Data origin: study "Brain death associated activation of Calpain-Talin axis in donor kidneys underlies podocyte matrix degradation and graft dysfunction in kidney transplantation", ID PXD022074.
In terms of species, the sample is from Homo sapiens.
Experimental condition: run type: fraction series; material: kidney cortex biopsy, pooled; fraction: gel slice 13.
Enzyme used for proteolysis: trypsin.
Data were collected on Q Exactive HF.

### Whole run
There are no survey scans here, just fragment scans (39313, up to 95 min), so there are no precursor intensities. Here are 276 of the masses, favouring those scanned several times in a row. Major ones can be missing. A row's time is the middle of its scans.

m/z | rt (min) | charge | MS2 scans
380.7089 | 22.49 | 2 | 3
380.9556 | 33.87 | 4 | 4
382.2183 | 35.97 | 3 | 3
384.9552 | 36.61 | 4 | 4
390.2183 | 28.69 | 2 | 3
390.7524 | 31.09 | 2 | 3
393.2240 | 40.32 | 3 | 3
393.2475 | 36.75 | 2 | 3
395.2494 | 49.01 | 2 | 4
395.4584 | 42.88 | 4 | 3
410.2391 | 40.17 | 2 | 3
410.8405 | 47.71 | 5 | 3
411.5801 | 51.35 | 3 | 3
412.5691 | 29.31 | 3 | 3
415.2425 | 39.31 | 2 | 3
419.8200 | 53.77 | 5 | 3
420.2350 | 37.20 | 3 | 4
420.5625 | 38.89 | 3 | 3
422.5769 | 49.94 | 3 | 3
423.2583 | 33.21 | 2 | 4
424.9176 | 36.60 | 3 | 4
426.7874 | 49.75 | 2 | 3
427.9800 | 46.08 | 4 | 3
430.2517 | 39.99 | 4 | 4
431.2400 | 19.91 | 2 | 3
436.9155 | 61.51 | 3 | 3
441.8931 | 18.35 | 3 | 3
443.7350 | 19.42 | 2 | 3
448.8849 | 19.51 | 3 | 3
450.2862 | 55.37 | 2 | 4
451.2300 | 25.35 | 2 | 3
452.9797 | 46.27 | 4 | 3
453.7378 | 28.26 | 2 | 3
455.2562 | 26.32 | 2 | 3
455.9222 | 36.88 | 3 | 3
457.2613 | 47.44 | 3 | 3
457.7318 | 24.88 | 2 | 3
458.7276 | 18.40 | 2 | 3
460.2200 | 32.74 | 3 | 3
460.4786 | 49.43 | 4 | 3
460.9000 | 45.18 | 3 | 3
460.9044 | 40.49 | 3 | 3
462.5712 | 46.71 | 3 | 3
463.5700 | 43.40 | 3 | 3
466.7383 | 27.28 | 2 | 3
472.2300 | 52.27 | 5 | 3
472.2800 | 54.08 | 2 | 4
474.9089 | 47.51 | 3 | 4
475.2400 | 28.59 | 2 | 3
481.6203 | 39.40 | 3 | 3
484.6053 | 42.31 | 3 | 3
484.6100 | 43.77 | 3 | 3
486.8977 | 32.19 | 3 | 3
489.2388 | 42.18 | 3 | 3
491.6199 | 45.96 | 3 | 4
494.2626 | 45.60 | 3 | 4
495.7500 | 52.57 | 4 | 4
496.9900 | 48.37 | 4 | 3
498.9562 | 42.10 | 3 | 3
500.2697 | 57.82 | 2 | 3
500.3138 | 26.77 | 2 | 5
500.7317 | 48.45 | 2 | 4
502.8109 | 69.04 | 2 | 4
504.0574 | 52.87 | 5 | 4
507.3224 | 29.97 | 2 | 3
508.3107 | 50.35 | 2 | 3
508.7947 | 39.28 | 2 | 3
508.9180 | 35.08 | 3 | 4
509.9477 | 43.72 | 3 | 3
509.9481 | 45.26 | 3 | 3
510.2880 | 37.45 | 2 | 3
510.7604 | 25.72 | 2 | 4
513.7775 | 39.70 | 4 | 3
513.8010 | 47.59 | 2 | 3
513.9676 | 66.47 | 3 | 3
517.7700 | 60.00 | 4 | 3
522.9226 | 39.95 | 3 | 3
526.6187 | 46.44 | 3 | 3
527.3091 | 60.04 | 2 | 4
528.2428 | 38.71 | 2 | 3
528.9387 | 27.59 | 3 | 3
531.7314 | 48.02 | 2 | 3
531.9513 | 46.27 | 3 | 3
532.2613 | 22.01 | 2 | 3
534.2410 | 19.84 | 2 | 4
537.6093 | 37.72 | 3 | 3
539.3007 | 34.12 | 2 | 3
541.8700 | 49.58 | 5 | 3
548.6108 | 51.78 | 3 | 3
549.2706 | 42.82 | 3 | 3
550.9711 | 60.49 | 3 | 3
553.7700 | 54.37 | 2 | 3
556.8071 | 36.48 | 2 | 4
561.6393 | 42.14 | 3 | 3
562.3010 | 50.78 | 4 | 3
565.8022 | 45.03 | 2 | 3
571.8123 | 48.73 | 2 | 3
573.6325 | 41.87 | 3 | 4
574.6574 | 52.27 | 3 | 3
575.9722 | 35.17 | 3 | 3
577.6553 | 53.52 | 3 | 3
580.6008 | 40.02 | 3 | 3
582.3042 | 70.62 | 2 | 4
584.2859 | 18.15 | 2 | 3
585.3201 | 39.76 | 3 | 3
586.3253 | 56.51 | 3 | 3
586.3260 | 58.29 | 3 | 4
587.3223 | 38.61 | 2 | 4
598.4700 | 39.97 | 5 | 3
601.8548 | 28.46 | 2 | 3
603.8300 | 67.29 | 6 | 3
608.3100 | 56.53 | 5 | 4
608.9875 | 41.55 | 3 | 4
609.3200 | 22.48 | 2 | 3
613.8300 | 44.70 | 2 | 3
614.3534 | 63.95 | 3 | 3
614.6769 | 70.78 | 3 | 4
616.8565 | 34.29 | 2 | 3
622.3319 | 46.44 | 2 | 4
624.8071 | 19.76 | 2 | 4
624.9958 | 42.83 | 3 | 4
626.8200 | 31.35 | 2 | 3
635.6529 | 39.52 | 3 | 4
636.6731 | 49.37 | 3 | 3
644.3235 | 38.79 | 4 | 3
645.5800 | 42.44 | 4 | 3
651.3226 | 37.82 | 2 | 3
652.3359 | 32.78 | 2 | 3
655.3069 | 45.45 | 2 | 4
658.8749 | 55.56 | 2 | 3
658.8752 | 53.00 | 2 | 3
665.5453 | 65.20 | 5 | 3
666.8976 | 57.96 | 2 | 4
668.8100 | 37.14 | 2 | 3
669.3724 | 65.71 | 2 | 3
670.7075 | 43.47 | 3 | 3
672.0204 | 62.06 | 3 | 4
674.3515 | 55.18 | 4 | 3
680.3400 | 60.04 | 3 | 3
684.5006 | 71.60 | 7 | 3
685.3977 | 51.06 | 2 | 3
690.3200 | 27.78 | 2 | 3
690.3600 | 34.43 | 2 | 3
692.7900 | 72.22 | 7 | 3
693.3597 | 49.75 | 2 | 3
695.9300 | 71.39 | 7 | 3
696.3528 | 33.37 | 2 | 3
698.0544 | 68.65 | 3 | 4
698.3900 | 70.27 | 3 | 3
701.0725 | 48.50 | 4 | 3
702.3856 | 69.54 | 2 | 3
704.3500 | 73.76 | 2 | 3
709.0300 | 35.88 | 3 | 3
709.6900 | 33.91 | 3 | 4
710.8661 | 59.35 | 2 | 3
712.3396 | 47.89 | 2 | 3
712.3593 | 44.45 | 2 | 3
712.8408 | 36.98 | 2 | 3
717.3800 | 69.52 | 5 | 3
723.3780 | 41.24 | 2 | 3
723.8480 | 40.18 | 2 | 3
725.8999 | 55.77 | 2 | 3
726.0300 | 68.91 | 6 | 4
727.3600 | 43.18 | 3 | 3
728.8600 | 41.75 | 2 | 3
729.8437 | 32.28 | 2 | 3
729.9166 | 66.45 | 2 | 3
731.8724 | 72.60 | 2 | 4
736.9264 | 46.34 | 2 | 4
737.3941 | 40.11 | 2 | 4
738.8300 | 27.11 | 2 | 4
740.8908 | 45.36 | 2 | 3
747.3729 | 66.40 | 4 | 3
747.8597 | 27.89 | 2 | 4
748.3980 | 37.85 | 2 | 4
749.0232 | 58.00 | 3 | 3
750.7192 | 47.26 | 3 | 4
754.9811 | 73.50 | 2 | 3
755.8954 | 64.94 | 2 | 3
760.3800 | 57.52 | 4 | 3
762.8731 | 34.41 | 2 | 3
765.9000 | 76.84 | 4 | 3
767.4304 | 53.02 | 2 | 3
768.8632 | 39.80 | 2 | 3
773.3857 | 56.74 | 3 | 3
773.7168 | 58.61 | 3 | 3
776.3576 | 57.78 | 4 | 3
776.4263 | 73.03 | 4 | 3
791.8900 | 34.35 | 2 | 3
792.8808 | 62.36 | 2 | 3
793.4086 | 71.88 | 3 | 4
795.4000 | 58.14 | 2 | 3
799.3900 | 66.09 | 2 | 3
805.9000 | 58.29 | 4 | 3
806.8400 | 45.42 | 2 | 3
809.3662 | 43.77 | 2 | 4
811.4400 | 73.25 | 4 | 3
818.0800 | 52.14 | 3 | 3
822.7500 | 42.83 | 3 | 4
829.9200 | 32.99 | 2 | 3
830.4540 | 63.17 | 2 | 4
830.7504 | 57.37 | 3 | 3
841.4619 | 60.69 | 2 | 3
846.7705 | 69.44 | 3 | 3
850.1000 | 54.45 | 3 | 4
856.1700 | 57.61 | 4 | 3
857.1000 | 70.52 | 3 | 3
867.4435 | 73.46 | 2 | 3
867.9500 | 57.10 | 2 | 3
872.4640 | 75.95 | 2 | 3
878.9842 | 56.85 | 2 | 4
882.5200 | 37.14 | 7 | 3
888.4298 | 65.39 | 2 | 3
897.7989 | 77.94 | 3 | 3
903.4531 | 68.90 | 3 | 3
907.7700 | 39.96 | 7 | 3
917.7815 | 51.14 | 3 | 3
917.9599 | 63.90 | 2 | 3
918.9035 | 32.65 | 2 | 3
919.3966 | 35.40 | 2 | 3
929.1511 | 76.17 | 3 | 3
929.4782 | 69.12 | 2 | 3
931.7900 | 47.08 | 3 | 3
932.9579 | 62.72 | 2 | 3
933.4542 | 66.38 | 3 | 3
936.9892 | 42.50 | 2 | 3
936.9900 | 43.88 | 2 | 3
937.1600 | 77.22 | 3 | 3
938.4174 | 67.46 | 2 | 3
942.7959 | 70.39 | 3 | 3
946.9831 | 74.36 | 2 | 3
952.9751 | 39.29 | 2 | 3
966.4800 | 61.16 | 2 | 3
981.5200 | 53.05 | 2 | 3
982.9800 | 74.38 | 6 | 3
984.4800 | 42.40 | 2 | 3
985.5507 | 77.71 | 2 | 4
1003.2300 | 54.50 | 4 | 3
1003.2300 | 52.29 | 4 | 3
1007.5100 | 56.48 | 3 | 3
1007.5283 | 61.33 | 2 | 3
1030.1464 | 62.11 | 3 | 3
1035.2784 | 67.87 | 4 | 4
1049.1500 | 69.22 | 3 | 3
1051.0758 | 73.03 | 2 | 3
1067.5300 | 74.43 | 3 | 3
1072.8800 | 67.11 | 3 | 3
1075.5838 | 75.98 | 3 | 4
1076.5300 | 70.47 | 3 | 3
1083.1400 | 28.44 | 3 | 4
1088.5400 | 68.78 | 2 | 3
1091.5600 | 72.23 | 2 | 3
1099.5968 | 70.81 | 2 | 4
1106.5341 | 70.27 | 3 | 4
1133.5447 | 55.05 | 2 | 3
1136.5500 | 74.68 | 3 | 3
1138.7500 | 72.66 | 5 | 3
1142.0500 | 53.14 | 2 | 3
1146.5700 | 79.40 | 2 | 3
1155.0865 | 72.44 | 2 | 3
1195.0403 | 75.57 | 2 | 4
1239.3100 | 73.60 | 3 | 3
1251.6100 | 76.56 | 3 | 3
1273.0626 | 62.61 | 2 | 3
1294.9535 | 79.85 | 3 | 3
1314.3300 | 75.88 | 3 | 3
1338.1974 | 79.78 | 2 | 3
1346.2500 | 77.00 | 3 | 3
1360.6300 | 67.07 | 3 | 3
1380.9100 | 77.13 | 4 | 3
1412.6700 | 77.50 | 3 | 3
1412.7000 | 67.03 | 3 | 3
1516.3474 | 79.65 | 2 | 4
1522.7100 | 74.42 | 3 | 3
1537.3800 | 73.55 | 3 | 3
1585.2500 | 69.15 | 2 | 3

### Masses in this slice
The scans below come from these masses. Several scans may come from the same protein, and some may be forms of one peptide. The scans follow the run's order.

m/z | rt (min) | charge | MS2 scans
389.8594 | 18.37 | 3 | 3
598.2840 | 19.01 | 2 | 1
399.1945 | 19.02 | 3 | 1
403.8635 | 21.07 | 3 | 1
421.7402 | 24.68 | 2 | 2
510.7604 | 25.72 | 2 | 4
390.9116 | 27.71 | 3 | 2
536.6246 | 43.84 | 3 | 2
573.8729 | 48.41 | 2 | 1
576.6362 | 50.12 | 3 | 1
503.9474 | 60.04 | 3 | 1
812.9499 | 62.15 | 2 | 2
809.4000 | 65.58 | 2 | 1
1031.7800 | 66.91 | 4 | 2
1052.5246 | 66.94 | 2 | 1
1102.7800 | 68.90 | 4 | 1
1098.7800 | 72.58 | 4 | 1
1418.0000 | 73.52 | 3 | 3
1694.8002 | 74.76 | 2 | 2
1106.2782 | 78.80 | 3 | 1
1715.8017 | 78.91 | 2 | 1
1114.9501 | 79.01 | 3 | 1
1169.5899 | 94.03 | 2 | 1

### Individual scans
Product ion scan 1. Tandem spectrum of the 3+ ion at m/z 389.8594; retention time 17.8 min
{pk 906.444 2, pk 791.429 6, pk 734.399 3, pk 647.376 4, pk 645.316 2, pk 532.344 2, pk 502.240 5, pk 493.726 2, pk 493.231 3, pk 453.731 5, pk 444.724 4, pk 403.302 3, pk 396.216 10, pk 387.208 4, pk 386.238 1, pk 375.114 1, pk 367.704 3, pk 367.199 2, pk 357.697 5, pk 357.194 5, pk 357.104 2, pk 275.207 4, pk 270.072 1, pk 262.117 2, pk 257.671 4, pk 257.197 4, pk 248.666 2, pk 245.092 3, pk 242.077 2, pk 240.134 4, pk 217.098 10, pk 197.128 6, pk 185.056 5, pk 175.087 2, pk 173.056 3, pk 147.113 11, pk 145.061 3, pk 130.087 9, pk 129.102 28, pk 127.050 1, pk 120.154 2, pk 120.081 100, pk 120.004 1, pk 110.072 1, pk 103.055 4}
Fragment matches: 147.113 = y1 +K | 275.207 = y2 +K | 403.302 = y3 +K | 532.344 = y4 +E | 647.376 = y5 +D | 734.399 = y6 +S | 367.704 = y6^2 | 791.429 = y7 +G | 396.216 = y7^2 | 906.444 = y8 +D | 453.731 = y8^2 | 262.117 = b2 +FN | 129.102 = y1-18 | 130.087 = y1-17 | 257.197 = y2-18 | 257.671 = y4-18^2 | 387.208 = y7-18^2 | 444.724 = y8-18^2 | 502.240 = y9-17^2 | 245.092 = b2-17 | 127.050 = int. GS-18 | 145.061 = int. GS | 173.056 = int. DG | 375.114 = int. DGSD | 386.238 = int. EKK | 120.081 = immonium F
Leading candidate: FNDGSDEKKK [99%]
Protein: ATP synthase F(1) complex subunit alpha, mitochondrial (ATP5F1A, P25705)

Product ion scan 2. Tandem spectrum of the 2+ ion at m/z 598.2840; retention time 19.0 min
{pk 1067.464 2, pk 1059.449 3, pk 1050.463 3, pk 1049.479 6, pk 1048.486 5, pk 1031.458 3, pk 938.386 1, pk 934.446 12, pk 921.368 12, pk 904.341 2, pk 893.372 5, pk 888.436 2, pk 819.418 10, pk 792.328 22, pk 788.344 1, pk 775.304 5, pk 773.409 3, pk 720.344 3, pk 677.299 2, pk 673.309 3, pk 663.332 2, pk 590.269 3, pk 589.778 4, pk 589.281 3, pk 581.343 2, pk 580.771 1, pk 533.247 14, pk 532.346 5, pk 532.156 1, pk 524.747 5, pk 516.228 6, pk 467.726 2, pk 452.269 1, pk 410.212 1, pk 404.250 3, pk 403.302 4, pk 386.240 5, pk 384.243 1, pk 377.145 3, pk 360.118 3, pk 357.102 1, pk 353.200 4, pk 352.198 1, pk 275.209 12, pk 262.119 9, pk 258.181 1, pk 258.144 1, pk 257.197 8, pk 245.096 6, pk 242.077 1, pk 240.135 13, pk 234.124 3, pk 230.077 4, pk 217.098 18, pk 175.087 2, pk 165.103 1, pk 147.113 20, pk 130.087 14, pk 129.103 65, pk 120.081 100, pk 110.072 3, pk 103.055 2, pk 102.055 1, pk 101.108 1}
Fragment matches: 147.113 = y1 +K | 275.209 = y2 +K | 404.250 = y3 +E | 663.332 = y6 +GSD | 533.247 = b4 | 590.269 = b5 +G | 677.299 = b6 +S | 792.328 = b7 +D | 921.368 = b8 +E | 129.103 = y1-18 | 130.087 = y1-17 | 257.197 = y2-18 | 258.181 = y2-17 | 386.240 = y3-18 | 775.304 = b7-17 | 904.341 = b8-17 | 1031.458 = b9-18 | 893.372 = a8 | 589.281 = precursor-18^2 | 589.778 = precursor-17^2 | 230.077 = int. ND | 234.124 = int. FN-28 | 240.135 = int. EK-18 | 258.144 = int. EK | 262.119 = int. FN | 377.145 = int. FND | 101.108 = immonium K | 102.055 = immonium E | 120.081 = immonium F
Leading candidate: RFNDGSDEKK [90%]
Protein: ATP synthase F(1) complex subunit alpha, mitochondrial (ATP5F1A, P25705)

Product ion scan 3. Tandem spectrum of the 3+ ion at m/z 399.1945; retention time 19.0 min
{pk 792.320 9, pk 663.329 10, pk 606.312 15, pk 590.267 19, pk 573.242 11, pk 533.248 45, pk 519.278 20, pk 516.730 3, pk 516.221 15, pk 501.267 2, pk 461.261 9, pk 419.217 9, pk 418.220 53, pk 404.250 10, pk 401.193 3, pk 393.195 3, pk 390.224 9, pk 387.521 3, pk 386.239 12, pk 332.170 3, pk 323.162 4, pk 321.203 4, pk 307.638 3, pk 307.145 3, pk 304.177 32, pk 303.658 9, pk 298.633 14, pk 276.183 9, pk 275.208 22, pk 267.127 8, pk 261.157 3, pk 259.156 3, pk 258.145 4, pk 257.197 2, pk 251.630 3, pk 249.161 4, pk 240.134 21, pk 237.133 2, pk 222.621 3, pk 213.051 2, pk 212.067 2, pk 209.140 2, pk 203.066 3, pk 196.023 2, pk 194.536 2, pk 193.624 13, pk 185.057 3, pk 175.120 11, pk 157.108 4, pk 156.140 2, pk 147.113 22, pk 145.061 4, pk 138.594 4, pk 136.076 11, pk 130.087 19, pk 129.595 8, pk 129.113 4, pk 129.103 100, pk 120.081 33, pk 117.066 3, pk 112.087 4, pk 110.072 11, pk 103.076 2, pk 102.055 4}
Same neutral mass as scan 2, at another charge and at about the same time. Recurring here: scan 2's b4, b5, b7, y1, y2, y3 and y6.
Fragment matches: 147.113 = y1 +K | 275.208 = y2 +K | 404.250 = y3 +E | 519.278 = y4 +D | 606.312 = y5 +S | 303.658 = y5^2 | 663.329 = y6 +G | 332.170 = y6^2 | 304.177 = b2 +RF | 418.220 = b3 +N | 533.248 = b4 +D | 267.127 = b4^2 | 590.267 = b5 +G | 792.320 = b7 +SD | 129.103 = y1-18 | 130.087 = y1-17 | 257.197 = y2-18 | 129.595 = y2-17^2 | 386.239 = y3-18 | 193.624 = y3-18^2 | 501.267 = y4-18 | 251.630 = y4-17^2 | 323.162 = y6-18^2 | 401.193 = b3-17 | 516.221 = b4-17 | 573.242 = b5-17 | 129.113 = a1 | 276.183 = a2 | 390.224 = a3 | 393.195 = precursor-18^3 | 117.066 = int. GS-28 | 145.061 = int. GS | 185.057 = int. SD-18 | 203.066 = int. SD | 240.134 = int. EK-18 | 258.145 = int. EK | 102.055 = immonium E | 112.087 = immonium R-17 | 120.081 = immonium F
Leading candidate: RFNDGSDEKK [99%]
Protein: ATP synthase F(1) complex subunit alpha, mitochondrial (ATP5F1A, P25705)

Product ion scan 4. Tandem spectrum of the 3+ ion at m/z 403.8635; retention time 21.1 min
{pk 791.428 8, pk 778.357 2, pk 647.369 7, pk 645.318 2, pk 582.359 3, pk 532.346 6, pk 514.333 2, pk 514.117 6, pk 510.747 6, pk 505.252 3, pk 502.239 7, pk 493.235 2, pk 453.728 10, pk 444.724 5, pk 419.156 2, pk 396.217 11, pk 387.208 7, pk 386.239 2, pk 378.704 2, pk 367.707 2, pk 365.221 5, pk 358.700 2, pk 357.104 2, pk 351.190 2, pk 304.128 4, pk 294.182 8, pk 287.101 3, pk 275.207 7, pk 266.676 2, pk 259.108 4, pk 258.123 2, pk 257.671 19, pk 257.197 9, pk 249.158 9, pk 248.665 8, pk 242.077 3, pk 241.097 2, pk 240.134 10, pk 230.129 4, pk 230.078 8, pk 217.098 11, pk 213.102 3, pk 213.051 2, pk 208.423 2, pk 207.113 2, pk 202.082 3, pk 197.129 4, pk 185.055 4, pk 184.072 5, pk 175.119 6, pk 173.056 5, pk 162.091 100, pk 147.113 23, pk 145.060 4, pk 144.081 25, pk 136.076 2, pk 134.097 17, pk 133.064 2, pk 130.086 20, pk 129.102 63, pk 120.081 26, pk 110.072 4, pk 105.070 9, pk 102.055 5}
Compared with scan 1, the neutral mass is about 42.01 Da heavier. The peaks in common include scan 1's y1, y2, y4, y5, y6^2, y7, y7^2 and y8^2. Moved by the same mass: scan 1's b2 to 304.128.
Fragment matches: 147.113 = y1 +K | 275.207 = y2 +K | 532.346 = y4 +EK | 266.676 = y4^2 | 647.369 = y5 +D | 367.707 = y6^2 +S | 791.428 = y7 +G | 396.217 = y7^2 | 453.728 = y8^2 +D | 510.747 = y9^2 +N | 304.128 = b2 +(+42.01)-FN | 419.156 = b3 +D | 129.102 = y1-18 | 130.086 = y1-17 | 257.197 = y2-18 | 514.333 = y4-18 | 257.671 = y4-18^2 | 358.700 = y6-18^2 | 387.208 = y7-18^2 | 444.724 = y8-18^2 | 502.239 = y9-17^2 | 287.101 = b2-17 | 162.091 = a1 | 145.060 = int. GS | 173.056 = int. DG | 202.082 = int. ND-28 | 230.078 = int. ND | 386.239 = int. EKK | 102.055 = immonium E | 120.081 = immonium F
Leading candidate: (+42.01)-FNDGSDEKKK [85%]
Protein: ATP synthase F(1) complex subunit alpha, mitochondrial (ATP5F1A, P25705)

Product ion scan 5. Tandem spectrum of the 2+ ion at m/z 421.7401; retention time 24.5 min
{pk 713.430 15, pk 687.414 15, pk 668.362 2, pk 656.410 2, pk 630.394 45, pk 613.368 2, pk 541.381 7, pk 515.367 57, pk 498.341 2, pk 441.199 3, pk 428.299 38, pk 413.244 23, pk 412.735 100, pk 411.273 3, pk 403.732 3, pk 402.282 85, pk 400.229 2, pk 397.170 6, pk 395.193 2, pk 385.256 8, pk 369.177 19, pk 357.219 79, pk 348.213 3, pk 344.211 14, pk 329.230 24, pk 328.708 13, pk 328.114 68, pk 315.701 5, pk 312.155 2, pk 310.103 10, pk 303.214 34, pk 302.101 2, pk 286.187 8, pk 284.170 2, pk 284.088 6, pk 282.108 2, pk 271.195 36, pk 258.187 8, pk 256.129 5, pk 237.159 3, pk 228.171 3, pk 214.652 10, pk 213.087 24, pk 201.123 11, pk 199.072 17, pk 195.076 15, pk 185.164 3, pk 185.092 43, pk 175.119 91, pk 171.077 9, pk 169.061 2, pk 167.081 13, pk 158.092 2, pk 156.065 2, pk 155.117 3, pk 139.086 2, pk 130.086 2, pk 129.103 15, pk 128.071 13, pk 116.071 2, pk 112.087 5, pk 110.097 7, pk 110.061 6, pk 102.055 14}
Fragment matches: 175.119 = y1 +R | 303.214 = y2 +K | 402.282 = y3 +V | 515.367 = y4 +I | 258.187 = y4^2 | 630.394 = y5 +D | 315.701 = y5^2 | 687.414 = y6 +G | 344.211 = y6^2 | 156.065 = b1 +(+26.02)-E | 213.087 = b2 +G | 328.114 = b3 +D | 441.199 = b4 +I | 668.362 = b6 +VK | 158.092 = y1-17 | 286.187 = y2-17 | 385.256 = y3-17 | 498.341 = y4-17 | 613.368 = y5-17 | 195.076 = b2-18 | 310.103 = b3-18 | 128.071 = a1 | 185.092 = a2 | 412.735 = precursor-18^2 | 228.171 = int. VK | 102.055 = immonium E | 112.087 = immonium R-17
Leading candidate: (+26.02)-EGDIVKR [85%]
Protein: ATP synthase F(1) complex subunit alpha, mitochondrial (ATP5F1A, P25705)

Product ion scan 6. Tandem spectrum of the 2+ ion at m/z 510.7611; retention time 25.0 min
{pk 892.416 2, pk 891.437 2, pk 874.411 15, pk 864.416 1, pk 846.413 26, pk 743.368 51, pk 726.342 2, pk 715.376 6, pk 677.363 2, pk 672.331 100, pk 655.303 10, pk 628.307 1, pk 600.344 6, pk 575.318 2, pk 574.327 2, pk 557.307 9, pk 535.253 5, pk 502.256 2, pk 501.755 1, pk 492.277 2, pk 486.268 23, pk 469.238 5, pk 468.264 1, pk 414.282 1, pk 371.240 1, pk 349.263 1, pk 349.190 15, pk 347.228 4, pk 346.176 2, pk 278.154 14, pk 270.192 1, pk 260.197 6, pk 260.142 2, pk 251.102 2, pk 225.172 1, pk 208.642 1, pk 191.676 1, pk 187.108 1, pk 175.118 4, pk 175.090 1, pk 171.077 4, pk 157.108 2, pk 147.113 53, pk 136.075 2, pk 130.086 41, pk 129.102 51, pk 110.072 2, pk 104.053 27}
Fragment matches: 147.113 = y1 +K | 278.154 = y2 +M | 349.190 = y3 +A | 535.253 = y5 +AD | 864.416 = y8 +LTD | 270.192 = b2 +RL | 371.240 = b3 +T | 486.268 = b4 +D | 557.307 = b5 +A | 672.331 = b6 +D | 743.368 = b7 +A | 874.411 = b8 +M | 129.102 = y1-18 | 130.086 = y1-17 | 260.142 = y2-18 | 469.238 = b4-17 | 655.303 = b6-17 | 726.342 = b7-17 | 715.376 = a7 | 846.413 = a8 | 501.755 = precursor-18^2 | 104.053 = immonium M
Leading candidate: RLTDADAMK [99%]
Protein: ATP synthase F(1) complex subunit alpha, mitochondrial (ATP5F1A, P25705)

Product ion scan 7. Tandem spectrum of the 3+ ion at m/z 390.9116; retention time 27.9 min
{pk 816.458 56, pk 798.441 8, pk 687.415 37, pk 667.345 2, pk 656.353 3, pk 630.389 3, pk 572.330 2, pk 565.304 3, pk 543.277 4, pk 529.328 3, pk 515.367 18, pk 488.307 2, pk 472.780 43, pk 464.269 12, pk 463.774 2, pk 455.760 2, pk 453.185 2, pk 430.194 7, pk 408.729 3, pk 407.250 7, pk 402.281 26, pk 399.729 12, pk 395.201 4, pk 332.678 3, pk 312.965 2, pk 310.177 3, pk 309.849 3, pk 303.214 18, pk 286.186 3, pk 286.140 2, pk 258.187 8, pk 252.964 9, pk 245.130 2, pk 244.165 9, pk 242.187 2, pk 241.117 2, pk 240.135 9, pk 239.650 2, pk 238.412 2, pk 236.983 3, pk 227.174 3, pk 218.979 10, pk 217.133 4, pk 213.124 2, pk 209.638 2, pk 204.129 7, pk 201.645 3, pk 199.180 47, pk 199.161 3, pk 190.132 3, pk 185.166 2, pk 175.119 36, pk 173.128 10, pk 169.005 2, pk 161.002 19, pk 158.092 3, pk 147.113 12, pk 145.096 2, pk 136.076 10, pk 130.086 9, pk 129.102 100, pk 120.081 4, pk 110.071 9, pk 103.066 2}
Compared with scan 5, the neutral mass is about 328.25 Da heavier. Recurring here: that scan's y1, y2, y3, y4, y4^2, y5 and y6.
Fragment matches: 175.119 = y1 +R | 303.214 = y2 +K | 402.281 = y3 +V | 201.645 = y3^2 | 515.367 = y4 +I | 258.187 = y4^2 | 630.389 = y5 +D | 687.415 = y6 +G | 816.458 = y7 +E | 408.729 = y7^2 | 472.780 = y8^2 +K | 529.328 = y9^2 +I | 227.174 = b2 +LI | 158.092 = y1-17 | 286.186 = y2-17 | 798.441 = y7-18 | 399.729 = y7-18^2 | 463.774 = y8-18^2 | 464.269 = y8-17^2 | 199.180 = a2 | 242.187 = int. IK | 286.140 = int. GDI | 430.194 = int. KEGD
Leading candidate: LIKEGDIVKR [99%]
Protein: ATP synthase F(1) complex subunit alpha, mitochondrial (ATP5F1A, P25705)

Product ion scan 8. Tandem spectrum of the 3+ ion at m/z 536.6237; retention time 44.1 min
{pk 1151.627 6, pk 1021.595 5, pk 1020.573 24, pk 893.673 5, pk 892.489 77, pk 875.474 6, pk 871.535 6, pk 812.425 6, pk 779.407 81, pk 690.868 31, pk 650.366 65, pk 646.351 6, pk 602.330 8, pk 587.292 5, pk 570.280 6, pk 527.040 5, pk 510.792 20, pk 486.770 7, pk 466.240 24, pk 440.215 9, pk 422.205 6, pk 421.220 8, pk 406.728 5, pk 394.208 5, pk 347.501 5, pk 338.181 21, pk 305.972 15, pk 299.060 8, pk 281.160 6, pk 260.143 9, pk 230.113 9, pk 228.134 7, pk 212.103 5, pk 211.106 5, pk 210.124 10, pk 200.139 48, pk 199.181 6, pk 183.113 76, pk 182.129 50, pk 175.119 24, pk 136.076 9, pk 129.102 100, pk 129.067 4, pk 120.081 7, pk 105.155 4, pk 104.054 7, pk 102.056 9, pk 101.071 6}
Fragment matches: 175.119 = y1 +R | 338.181 = y2 +Y | 466.240 = y3 +Q | 650.366 = y5 +LA | 779.407 = y6 +E | 892.489 = y7 +L | 1020.573 = y8 +K | 510.792 = y8^2 | 1151.627 = y9 +M | 690.868 = y12^2 +AGT | 228.134 = b2 +QV | 875.474 = y7-17 | 646.351 = y11-18^2 | 210.124 = b2-18 | 211.106 = b2-17 | 281.160 = b3-18 | 440.215 = b5-17 | 812.425 = b8-17 | 101.071 = a1 | 200.139 = a2 | 129.067 = int. AG | 212.103 = int. AGT-18 | 230.113 = int. AGT | 260.143 = int. MK | 102.056 = immonium E | 104.054 = immonium M | 136.076 = immonium Y
Leading candidate: QVAGTMKLELAQYR [99%]
Protein: ATP synthase F(1) complex subunit alpha, mitochondrial (ATP5F1A, P25705)

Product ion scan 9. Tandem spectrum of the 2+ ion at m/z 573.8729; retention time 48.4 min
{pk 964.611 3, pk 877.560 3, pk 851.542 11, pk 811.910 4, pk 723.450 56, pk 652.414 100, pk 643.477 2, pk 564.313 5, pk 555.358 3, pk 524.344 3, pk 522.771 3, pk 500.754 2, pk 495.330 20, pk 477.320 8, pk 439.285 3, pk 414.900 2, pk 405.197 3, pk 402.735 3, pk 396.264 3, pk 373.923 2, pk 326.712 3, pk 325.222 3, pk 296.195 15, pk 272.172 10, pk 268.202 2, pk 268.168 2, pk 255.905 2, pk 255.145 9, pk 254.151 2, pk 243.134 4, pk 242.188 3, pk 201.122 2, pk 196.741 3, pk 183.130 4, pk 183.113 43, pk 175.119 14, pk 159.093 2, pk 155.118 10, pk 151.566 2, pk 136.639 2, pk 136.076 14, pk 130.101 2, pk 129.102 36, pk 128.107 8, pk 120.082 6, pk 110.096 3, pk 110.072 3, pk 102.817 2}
Fragment matches: 175.119 = y1 +R | 272.172 = y2 +P | 555.358 = y5 +GII | 652.414 = y6 +P | 326.712 = y6^2 | 723.450 = y7 +A | 851.542 = y8 +K | 183.113 = b2 +(+26.02)-VG | 296.195 = b3 +L | 495.330 = b5 +KA | 255.145 = y2-17 | 477.320 = b5-18 | 155.118 = a2 | 268.202 = a3 | 242.188 = int. LK | 268.168 = int. PGI
Leading candidate: (+26.02)-VGLKAPGIIPR [85%]
Protein: ATP synthase F(1) complex subunit alpha, mitochondrial (ATP5F1A, P25705)

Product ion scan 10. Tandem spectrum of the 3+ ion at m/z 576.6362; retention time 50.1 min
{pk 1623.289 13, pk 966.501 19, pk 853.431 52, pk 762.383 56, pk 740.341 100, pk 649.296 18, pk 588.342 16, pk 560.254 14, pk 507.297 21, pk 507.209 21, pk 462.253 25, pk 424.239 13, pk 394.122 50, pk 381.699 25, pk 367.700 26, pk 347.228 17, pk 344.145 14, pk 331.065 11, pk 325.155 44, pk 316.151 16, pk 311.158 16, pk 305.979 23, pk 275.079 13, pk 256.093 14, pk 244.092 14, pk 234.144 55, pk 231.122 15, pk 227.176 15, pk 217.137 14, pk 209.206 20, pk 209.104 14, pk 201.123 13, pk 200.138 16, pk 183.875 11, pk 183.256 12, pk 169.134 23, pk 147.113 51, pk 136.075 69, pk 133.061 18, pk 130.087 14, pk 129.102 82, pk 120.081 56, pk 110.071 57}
Fragment matches: 147.113 = y1 +K | 234.144 = y2 +S | 347.228 = y3 +L | 462.253 = y4 +D | 740.341 = y6 +YD | 853.431 = y7 +I | 966.501 = y8 +I | 256.093 = b2 +(+26.02)-DN | 649.296 = b6 | 325.155 = b6^2 | 762.383 = b7 +L | 381.699 = b7^2 | 129.102 = y1-18 | 130.087 = y1-17 | 560.254 = b5-18 | 316.151 = b6-18^2 | 201.123 = int. LS | 209.104 = int. HA | 227.176 = int. LI | 344.145 = int. DDL | 394.122 = int. YDD | 507.209 = int. IYDD | 110.071 = immonium H | 136.075 = immonium Y
Leading candidate: (+26.02)-DNGKHALIIYDDLSK [80%]
Protein: ATP synthase F(1) complex subunit alpha, mitochondrial (ATP5F1A, P25705), if the peptide is right

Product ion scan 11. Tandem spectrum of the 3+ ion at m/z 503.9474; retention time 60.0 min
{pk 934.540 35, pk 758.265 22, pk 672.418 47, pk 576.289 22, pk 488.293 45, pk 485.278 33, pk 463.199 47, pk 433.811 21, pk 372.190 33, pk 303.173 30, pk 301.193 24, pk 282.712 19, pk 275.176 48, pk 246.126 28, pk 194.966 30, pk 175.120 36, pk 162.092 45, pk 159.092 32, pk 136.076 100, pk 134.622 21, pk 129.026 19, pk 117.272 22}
Fragment matches: 175.120 = y1 +R | 488.293 = y4 +GQK | 301.193 = y5^2 +I | 672.418 = y6 +A | 934.540 = y8 +YV | 303.173 = b2 +(+26.02)-LY | 463.199 = b3 +C(+57.02) | 576.289 = b4 +I | 275.176 = a2 | 136.076 = immonium Y
Leading candidate: (+26.02)-LYC(+57.02)IYVAIGQKR [90%]
Protein: ATP synthase F(1) complex subunit alpha, mitochondrial (ATP5F1A, P25705)

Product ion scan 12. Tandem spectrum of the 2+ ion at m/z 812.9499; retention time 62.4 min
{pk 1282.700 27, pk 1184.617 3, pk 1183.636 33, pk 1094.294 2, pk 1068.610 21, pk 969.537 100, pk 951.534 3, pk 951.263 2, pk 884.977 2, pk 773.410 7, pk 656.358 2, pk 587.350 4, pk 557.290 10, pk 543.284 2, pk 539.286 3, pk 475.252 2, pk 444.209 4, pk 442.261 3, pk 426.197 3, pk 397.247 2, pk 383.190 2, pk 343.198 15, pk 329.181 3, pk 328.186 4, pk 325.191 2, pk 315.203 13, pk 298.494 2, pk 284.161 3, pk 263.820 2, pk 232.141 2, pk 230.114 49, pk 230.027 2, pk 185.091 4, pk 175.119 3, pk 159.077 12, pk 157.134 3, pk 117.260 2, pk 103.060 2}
Fragment matches: 175.119 = y1 +R | 232.141 = y2 +G | 587.350 = y5 +ELL | 773.410 = y7 +GE | 969.537 = y9 +PV | 1068.610 = y10 +V | 1183.636 = y11 +D | 1282.700 = y12 +V | 159.077 = b2 +TG | 230.114 = b3 +A | 343.198 = b4 +I | 442.261 = b5 +V | 557.290 = b6 +D | 656.358 = b7 +V | 951.534 = y9-18 | 325.191 = b4-18 | 539.286 = b6-18 | 315.203 = a4 | 328.186 = int. IVD | 383.190 = int. PVGE
Leading candidate: TGAIVDVPVGEELLGR [99%]
Protein: ATP synthase F(1) complex subunit alpha, mitochondrial (ATP5F1A, P25705)

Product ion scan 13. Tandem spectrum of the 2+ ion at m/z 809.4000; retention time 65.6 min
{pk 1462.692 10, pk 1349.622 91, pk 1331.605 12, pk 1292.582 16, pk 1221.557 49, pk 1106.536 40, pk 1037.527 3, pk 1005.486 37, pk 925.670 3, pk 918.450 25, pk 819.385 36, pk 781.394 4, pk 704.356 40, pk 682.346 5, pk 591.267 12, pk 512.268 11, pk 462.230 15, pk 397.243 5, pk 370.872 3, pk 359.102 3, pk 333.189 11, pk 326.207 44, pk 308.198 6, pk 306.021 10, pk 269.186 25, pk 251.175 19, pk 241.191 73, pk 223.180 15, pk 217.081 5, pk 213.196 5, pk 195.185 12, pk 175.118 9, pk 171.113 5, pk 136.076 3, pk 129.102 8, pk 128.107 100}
Fragment matches: 175.118 = y1 +R | 333.189 = y3 +TG | 462.230 = y4 +E | 591.267 = y5 +E | 704.356 = y6 +L | 819.385 = y7 +D | 918.450 = y8 +V | 1005.486 = y9 +S | 1106.536 = y10 +T | 1221.557 = y11 +D | 1292.582 = y12 +A | 1349.622 = y13 +G | 1462.692 = y14 +L | 269.186 = b2 +(+42.01)-IL | 326.207 = b3 +G | 397.243 = b4 +A | 512.268 = b5 +D | 1331.605 = y13-18 | 251.175 = b2-18 | 308.198 = b3-18 | 682.346 = b7-18 | 781.394 = b8-18 | 128.107 = a1 | 241.191 = a2 | 171.113 = int. LG | 217.081 = int. DT
Leading candidate: (+42.01)-ILGADTSVDLEETGR [80%]
Protein: ATP synthase F(1) complex subunit alpha, mitochondrial (ATP5F1A, P25705), if the peptide is right

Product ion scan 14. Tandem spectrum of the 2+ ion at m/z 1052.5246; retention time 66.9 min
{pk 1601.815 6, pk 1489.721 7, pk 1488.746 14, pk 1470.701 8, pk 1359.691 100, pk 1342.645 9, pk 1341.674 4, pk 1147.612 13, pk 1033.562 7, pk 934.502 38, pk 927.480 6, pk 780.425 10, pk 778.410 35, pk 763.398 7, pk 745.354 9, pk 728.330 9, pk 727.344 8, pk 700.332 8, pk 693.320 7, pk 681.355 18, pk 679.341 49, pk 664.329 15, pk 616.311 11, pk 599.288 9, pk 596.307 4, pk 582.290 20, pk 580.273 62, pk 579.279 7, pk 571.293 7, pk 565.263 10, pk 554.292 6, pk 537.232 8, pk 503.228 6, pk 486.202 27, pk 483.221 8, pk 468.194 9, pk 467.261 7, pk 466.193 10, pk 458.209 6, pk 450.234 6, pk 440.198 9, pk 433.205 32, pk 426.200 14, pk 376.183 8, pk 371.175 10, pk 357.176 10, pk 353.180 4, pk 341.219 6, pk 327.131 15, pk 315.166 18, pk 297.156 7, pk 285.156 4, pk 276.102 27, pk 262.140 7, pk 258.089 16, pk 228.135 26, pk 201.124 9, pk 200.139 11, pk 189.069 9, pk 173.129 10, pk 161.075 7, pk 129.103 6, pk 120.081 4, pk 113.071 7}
Fragment matches: 262.140 = y2 +DK | 376.183 = y3 +N | 433.205 = y4 +G | 580.273 = y5 +F | 679.341 = y6 +V | 778.410 = y7 +V | 934.502 = y9 +GV | 1033.562 = y10 +V | 1147.612 = y11 +N | 1359.691 = y13 +PD | 1488.746 = y14 +E | 1601.815 = y15 +L | 189.069 = b2 +GM | 276.102 = b3 +S | 503.228 = b5 +LN | 616.311 = b6 +L | 745.354 = b7 +E | 129.103 = y1-18 | 1341.674 = y13-18 | 258.089 = b3-18 | 371.175 = b4-18 | 486.202 = b5-17 | 599.288 = b6-17 | 727.344 = b7-18 | 728.330 = b7-17 | 161.075 = a2 | 173.129 = int. SL-28 | 200.139 = int. LN-28 | 201.124 = int. SL | 228.135 = int. LN | 297.156 = int. SLN-18 | 315.166 = int. SLN | 327.131 = int. PDN | 341.219 = int. LNL | 357.176 = int. NLE | 426.200 = int. PDNV | 483.221 = int. PDNVG | 582.290 = int. PDNVGV | 120.081 = immonium F
Leading candidate: GMSLNLEPDNVGVVVFGNDK [99%]
Protein: ATP synthase F(1) complex subunit alpha, mitochondrial (ATP5F1A, P25705)

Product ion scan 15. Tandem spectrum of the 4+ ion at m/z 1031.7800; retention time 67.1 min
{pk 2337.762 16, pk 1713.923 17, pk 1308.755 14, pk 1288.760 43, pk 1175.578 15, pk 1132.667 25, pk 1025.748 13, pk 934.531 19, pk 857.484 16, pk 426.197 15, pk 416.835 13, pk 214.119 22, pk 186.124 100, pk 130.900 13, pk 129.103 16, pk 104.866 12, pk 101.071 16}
Fragment matches: 934.531 = y8 | 1132.667 = y10 +VV | 1288.760 = y12 +GV | 1713.923 = y16 | 857.484 = y16^2 | 214.119 = b2 +NV | 129.103 = y1-18 | 186.124 = a2 | 426.197 = int. PDNV | 101.071 = immonium Q
Leading candidate: NVQAEEM(+15.99)VEFSSGLKGMSLNLEPDNVGVVVFGNDKLIK with an M+1 precursor [30%]; alternatively NVQAEEMVEFSSGLKGM(+15.99)SLNLEPDNVGVVVFGNDKLIK with an M+1 precursor [25%]
Protein: ATP synthase F(1) complex subunit alpha, mitochondrial (ATP5F1A, P25705), if the peptide is right

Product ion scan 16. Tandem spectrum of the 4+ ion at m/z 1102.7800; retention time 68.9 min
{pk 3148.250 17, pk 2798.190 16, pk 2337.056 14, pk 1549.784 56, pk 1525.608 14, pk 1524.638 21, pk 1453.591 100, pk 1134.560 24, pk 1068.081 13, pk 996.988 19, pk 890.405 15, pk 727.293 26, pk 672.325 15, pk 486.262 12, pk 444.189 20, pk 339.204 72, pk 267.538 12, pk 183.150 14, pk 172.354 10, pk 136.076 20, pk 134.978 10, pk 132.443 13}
Fragment matches: 1453.591 = y12 | 727.293 = y12^2 | 1524.638 = y13 +A | 486.262 = b4 | 672.325 = b6 +AD | 890.405 = b8 +AM(+15.99) | 1134.560 = b22^2 | 996.988 = b19-18^2 | 339.204 = int. PLQ | 136.076 = immonium Y
Leading candidate: RLTDADAM(+15.99)KYTIVVSATASDAAPLQYLAPYSGC(+57.02)SMGEYFR with an M+2 precursor [55%]
Protein: ATP synthase F(1) complex subunit alpha, mitochondrial (ATP5F1A, P25705), if the peptide is right

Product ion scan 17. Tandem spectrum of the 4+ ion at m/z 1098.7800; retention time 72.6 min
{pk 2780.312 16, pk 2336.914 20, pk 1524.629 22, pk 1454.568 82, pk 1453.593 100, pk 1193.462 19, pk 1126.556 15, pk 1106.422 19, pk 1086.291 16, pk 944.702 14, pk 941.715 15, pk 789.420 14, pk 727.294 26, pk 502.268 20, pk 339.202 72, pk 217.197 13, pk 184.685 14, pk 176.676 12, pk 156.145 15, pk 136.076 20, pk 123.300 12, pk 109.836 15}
Fragment matches: 1106.422 = y9 | 1193.462 = y10 +S | 1453.593 = y12 +PY | 727.294 = y12^2 | 1524.629 = y13 +A | 789.420 = b14^2 | 1126.556 = b22^2 | 339.202 = int. PLQ | 136.076 = immonium Y
Leading candidate: RLTDADAMKYTIVVSATASDAAPLQYLAPYSGC(+57.02)SMGEYFR with an M+2 precursor [55%]
Protein: ATP synthase F(1) complex subunit alpha, mitochondrial (ATP5F1A, P25705), if the peptide is right

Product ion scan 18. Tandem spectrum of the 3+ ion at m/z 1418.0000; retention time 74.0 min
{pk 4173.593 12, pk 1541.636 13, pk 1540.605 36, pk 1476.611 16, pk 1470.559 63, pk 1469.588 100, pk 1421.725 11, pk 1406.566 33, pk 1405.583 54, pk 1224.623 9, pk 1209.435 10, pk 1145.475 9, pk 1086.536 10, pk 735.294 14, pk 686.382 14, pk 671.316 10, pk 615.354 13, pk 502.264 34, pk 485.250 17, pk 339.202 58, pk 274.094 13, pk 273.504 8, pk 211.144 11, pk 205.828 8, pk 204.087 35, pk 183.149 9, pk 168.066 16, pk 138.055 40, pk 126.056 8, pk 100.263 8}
Fragment matches: 485.250 = y3 +YFR | 671.316 = y5 +GE | 1469.588 = y12 | 735.294 = y12^2 | 1540.605 = y13 +A | 1421.725 = b13 | 1405.583 = y12-64 | 1476.611 = y13-64 | 339.202 = int. PLQ | 502.264 = int. PLQY | 686.382 = int. PLQYLA
Leading candidate: LTDADAMKYTIVVSATASDAAPLQYLAPYSGC(+57.02)SM(+15.99)GEYFR with an M+2 precursor [55%]
Protein: ATP synthase F(1) complex subunit alpha, mitochondrial (ATP5F1A, P25705), if the peptide is right

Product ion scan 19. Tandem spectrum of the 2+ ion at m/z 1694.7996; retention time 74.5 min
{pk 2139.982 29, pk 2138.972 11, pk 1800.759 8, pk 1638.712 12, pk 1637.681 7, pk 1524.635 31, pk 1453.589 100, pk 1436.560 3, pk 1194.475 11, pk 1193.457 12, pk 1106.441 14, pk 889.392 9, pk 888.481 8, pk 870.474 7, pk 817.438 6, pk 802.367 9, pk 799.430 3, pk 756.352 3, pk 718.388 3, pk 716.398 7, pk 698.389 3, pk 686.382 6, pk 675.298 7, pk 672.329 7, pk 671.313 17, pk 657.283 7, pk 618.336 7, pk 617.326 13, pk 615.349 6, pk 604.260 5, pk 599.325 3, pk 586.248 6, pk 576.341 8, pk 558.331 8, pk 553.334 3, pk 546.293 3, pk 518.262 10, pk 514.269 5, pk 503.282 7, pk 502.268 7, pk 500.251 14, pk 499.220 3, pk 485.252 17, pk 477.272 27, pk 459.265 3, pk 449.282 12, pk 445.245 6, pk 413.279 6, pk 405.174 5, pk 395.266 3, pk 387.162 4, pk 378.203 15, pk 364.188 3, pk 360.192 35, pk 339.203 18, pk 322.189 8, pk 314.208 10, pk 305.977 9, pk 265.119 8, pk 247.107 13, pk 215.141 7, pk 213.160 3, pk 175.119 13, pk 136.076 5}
Fragment matches: 175.119 = y1 +R | 322.189 = y2 +F | 485.252 = y3 +Y | 671.313 = y5 +GE | 889.392 = y7 +SM | 1106.441 = y9 +GC(+57.02) | 1453.589 = y12 +PYS | 1524.635 = y13 +A | 1800.759 = y15 +YL | 2138.972 = y18 +PLQ | 265.119 = b2 +YT | 378.203 = b3 +I | 477.272 = b4 +V | 576.341 = b5 +V | 1436.560 = y12-17 | 247.107 = b2-18 | 360.192 = b3-18 | 459.265 = b4-18 | 558.331 = b5-18 | 716.398 = b7-18 | 817.438 = b8-18 | 888.481 = b9-18 | 213.160 = int. IV | 215.141 = int. TI | 314.208 = int. TIV | 339.203 = int. PLQ | 413.279 = int. TIVV | 445.245 = int. YLAP | 502.268 = int. PLQY | 615.349 = int. PLQYL | 136.076 = immonium Y
Leading candidate: YTIVVSATASDAAPLQYLAPYSGC(+57.02)SMGEYFR [99%]
Protein: ATP synthase F(1) complex subunit alpha, mitochondrial (ATP5F1A, P25705)

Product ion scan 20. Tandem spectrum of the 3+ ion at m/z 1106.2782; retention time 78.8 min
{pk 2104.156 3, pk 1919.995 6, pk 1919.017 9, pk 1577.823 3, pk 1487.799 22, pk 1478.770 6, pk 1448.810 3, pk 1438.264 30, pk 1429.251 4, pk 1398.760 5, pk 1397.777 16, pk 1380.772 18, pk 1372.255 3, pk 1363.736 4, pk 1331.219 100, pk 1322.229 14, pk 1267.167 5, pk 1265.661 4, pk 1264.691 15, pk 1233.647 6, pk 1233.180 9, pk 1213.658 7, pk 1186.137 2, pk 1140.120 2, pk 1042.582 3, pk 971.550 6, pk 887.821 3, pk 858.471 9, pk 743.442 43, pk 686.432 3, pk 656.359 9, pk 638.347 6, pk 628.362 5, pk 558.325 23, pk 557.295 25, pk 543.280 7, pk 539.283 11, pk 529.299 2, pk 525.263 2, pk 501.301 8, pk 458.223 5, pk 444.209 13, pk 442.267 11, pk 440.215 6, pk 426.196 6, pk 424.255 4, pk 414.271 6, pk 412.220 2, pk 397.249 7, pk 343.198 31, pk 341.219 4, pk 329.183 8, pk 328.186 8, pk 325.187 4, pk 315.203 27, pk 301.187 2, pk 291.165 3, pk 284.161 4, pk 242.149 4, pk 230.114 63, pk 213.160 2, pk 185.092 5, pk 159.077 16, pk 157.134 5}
Against scan 12, the neutral mass is about 1691.93 Da heavier. The peaks in common include that scan's b2, b3, b4, b5, b6 and b7.
Fragment matches: 291.165 = y3 +GSK | 501.301 = y5 +PI | 558.325 = y6 +G | 686.432 = y7 +K | 743.442 = y8 +G | 858.471 = y9 +D | 971.550 = y10 +I | 1042.582 = y11 +A | 1213.658 = y13 +GN | 1397.777 = y15 +AL | 1140.120 = y23^2 | 1233.180 = y25^2 +GE | 1331.219 = y27^2 +PV | 1380.772 = y28^2 +V | 1438.264 = y29^2 +D | 1487.799 = y30^2 +V | 159.077 = b2 +TG | 230.114 = b3 +A | 343.198 = b4 +I | 442.267 = b5 +V | 557.295 = b6 +D | 656.359 = b7 +V | 2104.156 = b21 | 242.149 = y5-18^2 | 1322.229 = y27-18^2 | 1372.255 = y28-17^2 | 1429.251 = y29-18^2 | 325.187 = b4-18 | 424.255 = b5-18 | 539.283 = b6-18 | 638.347 = b7-18 | 315.203 = a4 | 414.271 = a5 | 529.299 = a6 | 213.160 = int. IV | 328.186 = int. IVD | 341.219 = int. GAIV
Leading candidate: TGAIVDVPVGEELLGRVVDALGNAIDGKGPIGSK [99%]
Protein: ATP synthase F(1) complex subunit alpha, mitochondrial (ATP5F1A, P25705)

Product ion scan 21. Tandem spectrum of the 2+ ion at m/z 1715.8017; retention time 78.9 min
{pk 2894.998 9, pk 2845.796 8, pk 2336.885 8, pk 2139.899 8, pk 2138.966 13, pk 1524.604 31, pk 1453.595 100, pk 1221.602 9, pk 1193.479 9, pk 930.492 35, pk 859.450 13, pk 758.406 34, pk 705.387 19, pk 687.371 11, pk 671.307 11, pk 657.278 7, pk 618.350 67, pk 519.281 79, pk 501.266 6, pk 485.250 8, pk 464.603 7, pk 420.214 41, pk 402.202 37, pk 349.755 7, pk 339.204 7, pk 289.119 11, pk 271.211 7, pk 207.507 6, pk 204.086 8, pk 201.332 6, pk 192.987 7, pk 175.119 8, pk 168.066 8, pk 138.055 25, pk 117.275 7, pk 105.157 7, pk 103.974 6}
Fragment matches: 175.119 = y1 +R | 485.250 = y3 +YF | 1193.479 = y10 | 1453.595 = y12 +PY | 2138.966 = y18 | 420.214 = b3 +(+42.01)-YTI | 519.281 = b4 +V | 618.350 = b5 +V | 705.387 = b6 +S | 1221.602 = b12 | 289.119 = b2-18 | 402.202 = b3-18 | 501.266 = b4-18 | 687.371 = b6-18 | 758.406 = b7-18 | 859.450 = b8-18 | 930.492 = b9-18 | 339.204 = int. PLQ
Leading candidate: (+42.01)-YTIVVSATASDAAPLQYLAPYSGC(+57.02)SMGEYFR [40%]
Protein: ATP synthase F(1) complex subunit alpha, mitochondrial (ATP5F1A, P25705), if the peptide is right

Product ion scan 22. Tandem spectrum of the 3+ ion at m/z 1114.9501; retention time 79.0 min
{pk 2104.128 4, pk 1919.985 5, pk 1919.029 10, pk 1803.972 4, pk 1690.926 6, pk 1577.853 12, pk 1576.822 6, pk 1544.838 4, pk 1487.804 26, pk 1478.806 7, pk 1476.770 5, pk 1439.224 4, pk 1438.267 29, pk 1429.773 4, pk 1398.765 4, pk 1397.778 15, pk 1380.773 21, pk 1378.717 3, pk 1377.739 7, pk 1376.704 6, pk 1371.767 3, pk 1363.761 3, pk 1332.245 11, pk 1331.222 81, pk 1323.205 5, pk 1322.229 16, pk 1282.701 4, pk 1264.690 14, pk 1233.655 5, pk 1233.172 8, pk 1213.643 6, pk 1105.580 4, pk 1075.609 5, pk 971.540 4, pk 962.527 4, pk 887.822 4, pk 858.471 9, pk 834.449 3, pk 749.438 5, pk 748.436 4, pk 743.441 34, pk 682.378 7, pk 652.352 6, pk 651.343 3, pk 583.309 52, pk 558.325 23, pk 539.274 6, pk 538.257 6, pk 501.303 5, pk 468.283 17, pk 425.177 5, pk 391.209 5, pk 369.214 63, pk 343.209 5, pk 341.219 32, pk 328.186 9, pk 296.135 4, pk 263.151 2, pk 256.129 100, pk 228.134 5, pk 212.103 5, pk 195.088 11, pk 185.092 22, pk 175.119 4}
Relative to scan 20, the neutral mass is about 26.02 Da heavier. Shared peaks include that scan's y10, y13, y15, y25^2, y27^2, y28^2, y29^2 and y30^2. Moved by the same mass: that scan's b2 to 185.092, b3 to 256.129, b4 to 369.214, b5 to 468.283, b6 to 583.309.
Fragment matches: 501.303 = y5 | 558.325 = y6 +G | 743.441 = y8 +GK | 858.471 = y9 +D | 971.540 = y10 +I | 1213.643 = y13 +GNA | 1397.778 = y15 +AL | 962.527 = y20^2 | 1075.609 = y22^2 +LL | 1233.172 = y25^2 +GEE | 1282.701 = y26^2 +V | 1331.222 = y27^2 +P | 1380.773 = y28^2 +V | 1438.267 = y29^2 +D | 1487.804 = y30^2 +V | 185.092 = b2 +(+26.02)-TG | 256.129 = b3 +A | 369.214 = b4 +I | 468.283 = b5 +V | 583.309 = b6 +D | 682.378 = b7 +V | 1476.770 = b15 | 1322.229 = y27-18^2 | 1371.767 = y28-18^2 | 1429.773 = y29-17^2 | 1478.806 = y30-18^2 | 228.134 = a3 | 341.219 = a4 | 328.186 = int. IVD
Leading candidate: (+26.02)-TGAIVDVPVGEELLGRVVDALGNAIDGKGPIGSK [90%]
Protein: ATP synthase F(1) complex subunit alpha, mitochondrial (ATP5F1A, P25705)

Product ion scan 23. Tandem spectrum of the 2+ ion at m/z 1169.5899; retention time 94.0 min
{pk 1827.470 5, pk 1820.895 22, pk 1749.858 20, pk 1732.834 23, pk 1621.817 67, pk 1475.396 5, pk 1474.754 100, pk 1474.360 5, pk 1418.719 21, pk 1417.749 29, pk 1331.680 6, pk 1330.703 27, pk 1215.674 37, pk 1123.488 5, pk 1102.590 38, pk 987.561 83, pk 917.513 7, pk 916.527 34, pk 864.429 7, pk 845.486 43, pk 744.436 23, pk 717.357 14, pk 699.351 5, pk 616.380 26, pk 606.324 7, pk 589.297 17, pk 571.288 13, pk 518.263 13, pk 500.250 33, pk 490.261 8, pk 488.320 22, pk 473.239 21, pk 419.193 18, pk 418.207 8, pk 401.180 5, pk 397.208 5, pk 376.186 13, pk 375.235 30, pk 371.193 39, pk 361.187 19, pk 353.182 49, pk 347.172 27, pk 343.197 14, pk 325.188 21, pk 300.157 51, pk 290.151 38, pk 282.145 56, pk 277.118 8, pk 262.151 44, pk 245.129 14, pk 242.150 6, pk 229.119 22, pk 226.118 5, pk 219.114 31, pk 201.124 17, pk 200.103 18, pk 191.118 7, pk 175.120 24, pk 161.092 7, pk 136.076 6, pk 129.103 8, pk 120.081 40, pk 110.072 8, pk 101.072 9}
Fragment matches: 175.120 = y1 +R | 262.151 = y2 +S | 375.235 = y3 +L | 488.320 = y4 +L | 616.380 = y5 +Q | 744.436 = y6 +Q | 845.486 = y7 +T | 916.527 = y8 +A | 987.561 = y9 +A | 1102.590 = y10 +D | 1215.674 = y11 +L | 1330.703 = y12 +D | 1417.749 = y13 +S | 1474.754 = y14 +G | 1621.817 = y15 +F | 229.119 = b2 +EV | 300.157 = b3 +A | 371.193 = b4 +A | 518.263 = b5 +F | 589.297 = b6 +A | 717.357 = b7 +Q | 864.429 = b8 +F | 245.129 = y2-17 | 1732.834 = y16-17 | 282.145 = b3-18 | 353.182 = b4-18 | 500.250 = b5-18 | 571.288 = b6-18 | 699.351 = b7-18 | 201.124 = a2 | 343.197 = a4 | 191.118 = int. AF-28 | 200.103 = int. AQ | 219.114 = int. AF | 242.150 = int. QL | 290.151 = int. AAF | 347.172 = int. FAQ | 361.187 = int. AAFA | 418.207 = int. AFAQ | 101.072 = immonium Q | 120.081 = immonium F
Leading candidate: EVAAFAQFGSDLDAATQQLLSR [99%]
Protein: ATP synthase F(1) complex subunit alpha, mitochondrial (ATP5F1A, P25705)

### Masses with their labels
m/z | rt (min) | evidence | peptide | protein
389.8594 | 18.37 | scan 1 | FNDGSDEKKK | ATP5F1A
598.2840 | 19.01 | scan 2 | RFNDGSDEKK | ATP5F1A
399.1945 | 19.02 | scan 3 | RFNDGSDEKK | ATP5F1A
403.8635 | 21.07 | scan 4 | (+42.01)-FNDGSDEKKK | ATP5F1A
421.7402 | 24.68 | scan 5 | (+26.02)-EGDIVKR | ATP5F1A
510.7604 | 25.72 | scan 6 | RLTDADAMK | ATP5F1A
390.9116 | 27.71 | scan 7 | LIKEGDIVKR | ATP5F1A
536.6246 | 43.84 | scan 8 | QVAGTMKLELAQYR | ATP5F1A
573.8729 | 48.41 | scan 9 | (+26.02)-VGLKAPGIIPR | ATP5F1A
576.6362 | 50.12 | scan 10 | (+26.02)-DNGKHALIIYDDLSK (uncertain) | ATP5F1A, if the peptide is right
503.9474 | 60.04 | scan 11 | (+26.02)-LYC(+57.02)IYVAIGQKR | ATP5F1A
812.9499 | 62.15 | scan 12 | TGAIVDVPVGEELLGR | ATP5F1A
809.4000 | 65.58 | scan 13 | (+42.01)-ILGADTSVDLEETGR (uncertain) | ATP5F1A, if the peptide is right
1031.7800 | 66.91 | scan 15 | NVQAEEM(+15.99)VEFSSGLKGMSLNLEPDNVGVVVFGNDKLIK with an M+1 precursor (only a guess) | ATP5F1A, if the peptide is right
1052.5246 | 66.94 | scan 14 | GMSLNLEPDNVGVVVFGNDK | ATP5F1A
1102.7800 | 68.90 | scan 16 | RLTDADAM(+15.99)KYTIVVSATASDAAPLQYLAPYSGC(+57.02)SMGEYFR with an M+2 precursor (uncertain) | ATP5F1A, if the peptide is right
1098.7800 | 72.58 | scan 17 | RLTDADAMKYTIVVSATASDAAPLQYLAPYSGC(+57.02)SMGEYFR with an M+2 precursor (uncertain) | ATP5F1A, if the peptide is right
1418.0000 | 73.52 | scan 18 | LTDADAMKYTIVVSATASDAAPLQYLAPYSGC(+57.02)SM(+15.99)GEYFR with an M+2 precursor (uncertain) | ATP5F1A, if the peptide is right
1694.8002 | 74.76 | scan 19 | YTIVVSATASDAAPLQYLAPYSGC(+57.02)SMGEYFR | ATP5F1A
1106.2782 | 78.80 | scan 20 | TGAIVDVPVGEELLGRVVDALGNAIDGKGPIGSK | ATP5F1A
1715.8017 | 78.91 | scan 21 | (+42.01)-YTIVVSATASDAAPLQYLAPYSGC(+57.02)SMGEYFR (only a guess) | ATP5F1A, if the peptide is right
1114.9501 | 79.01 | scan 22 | (+26.02)-TGAIVDVPVGEELLGRVVDALGNAIDGKGPIGSK | ATP5F1A
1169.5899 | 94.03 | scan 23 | EVAAFAQFGSDLDAATQQLLSR | ATP5F1A

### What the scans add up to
- Scans 1, 2, 3, 4, 5, 6, 7, 8, 9, 11, 12, 14, 19, 20, 22 and 23: 13 peptides of ATP synthase F(1) complex subunit alpha, mitochondrial (ATP5F1A, P25705). These scans cover residues 104-167, 172-182, 231-253, 262-301 and 428-463 of its 553 residues. Scans 10, 13, 15, 16, 17, 18 and 21 may belong here too.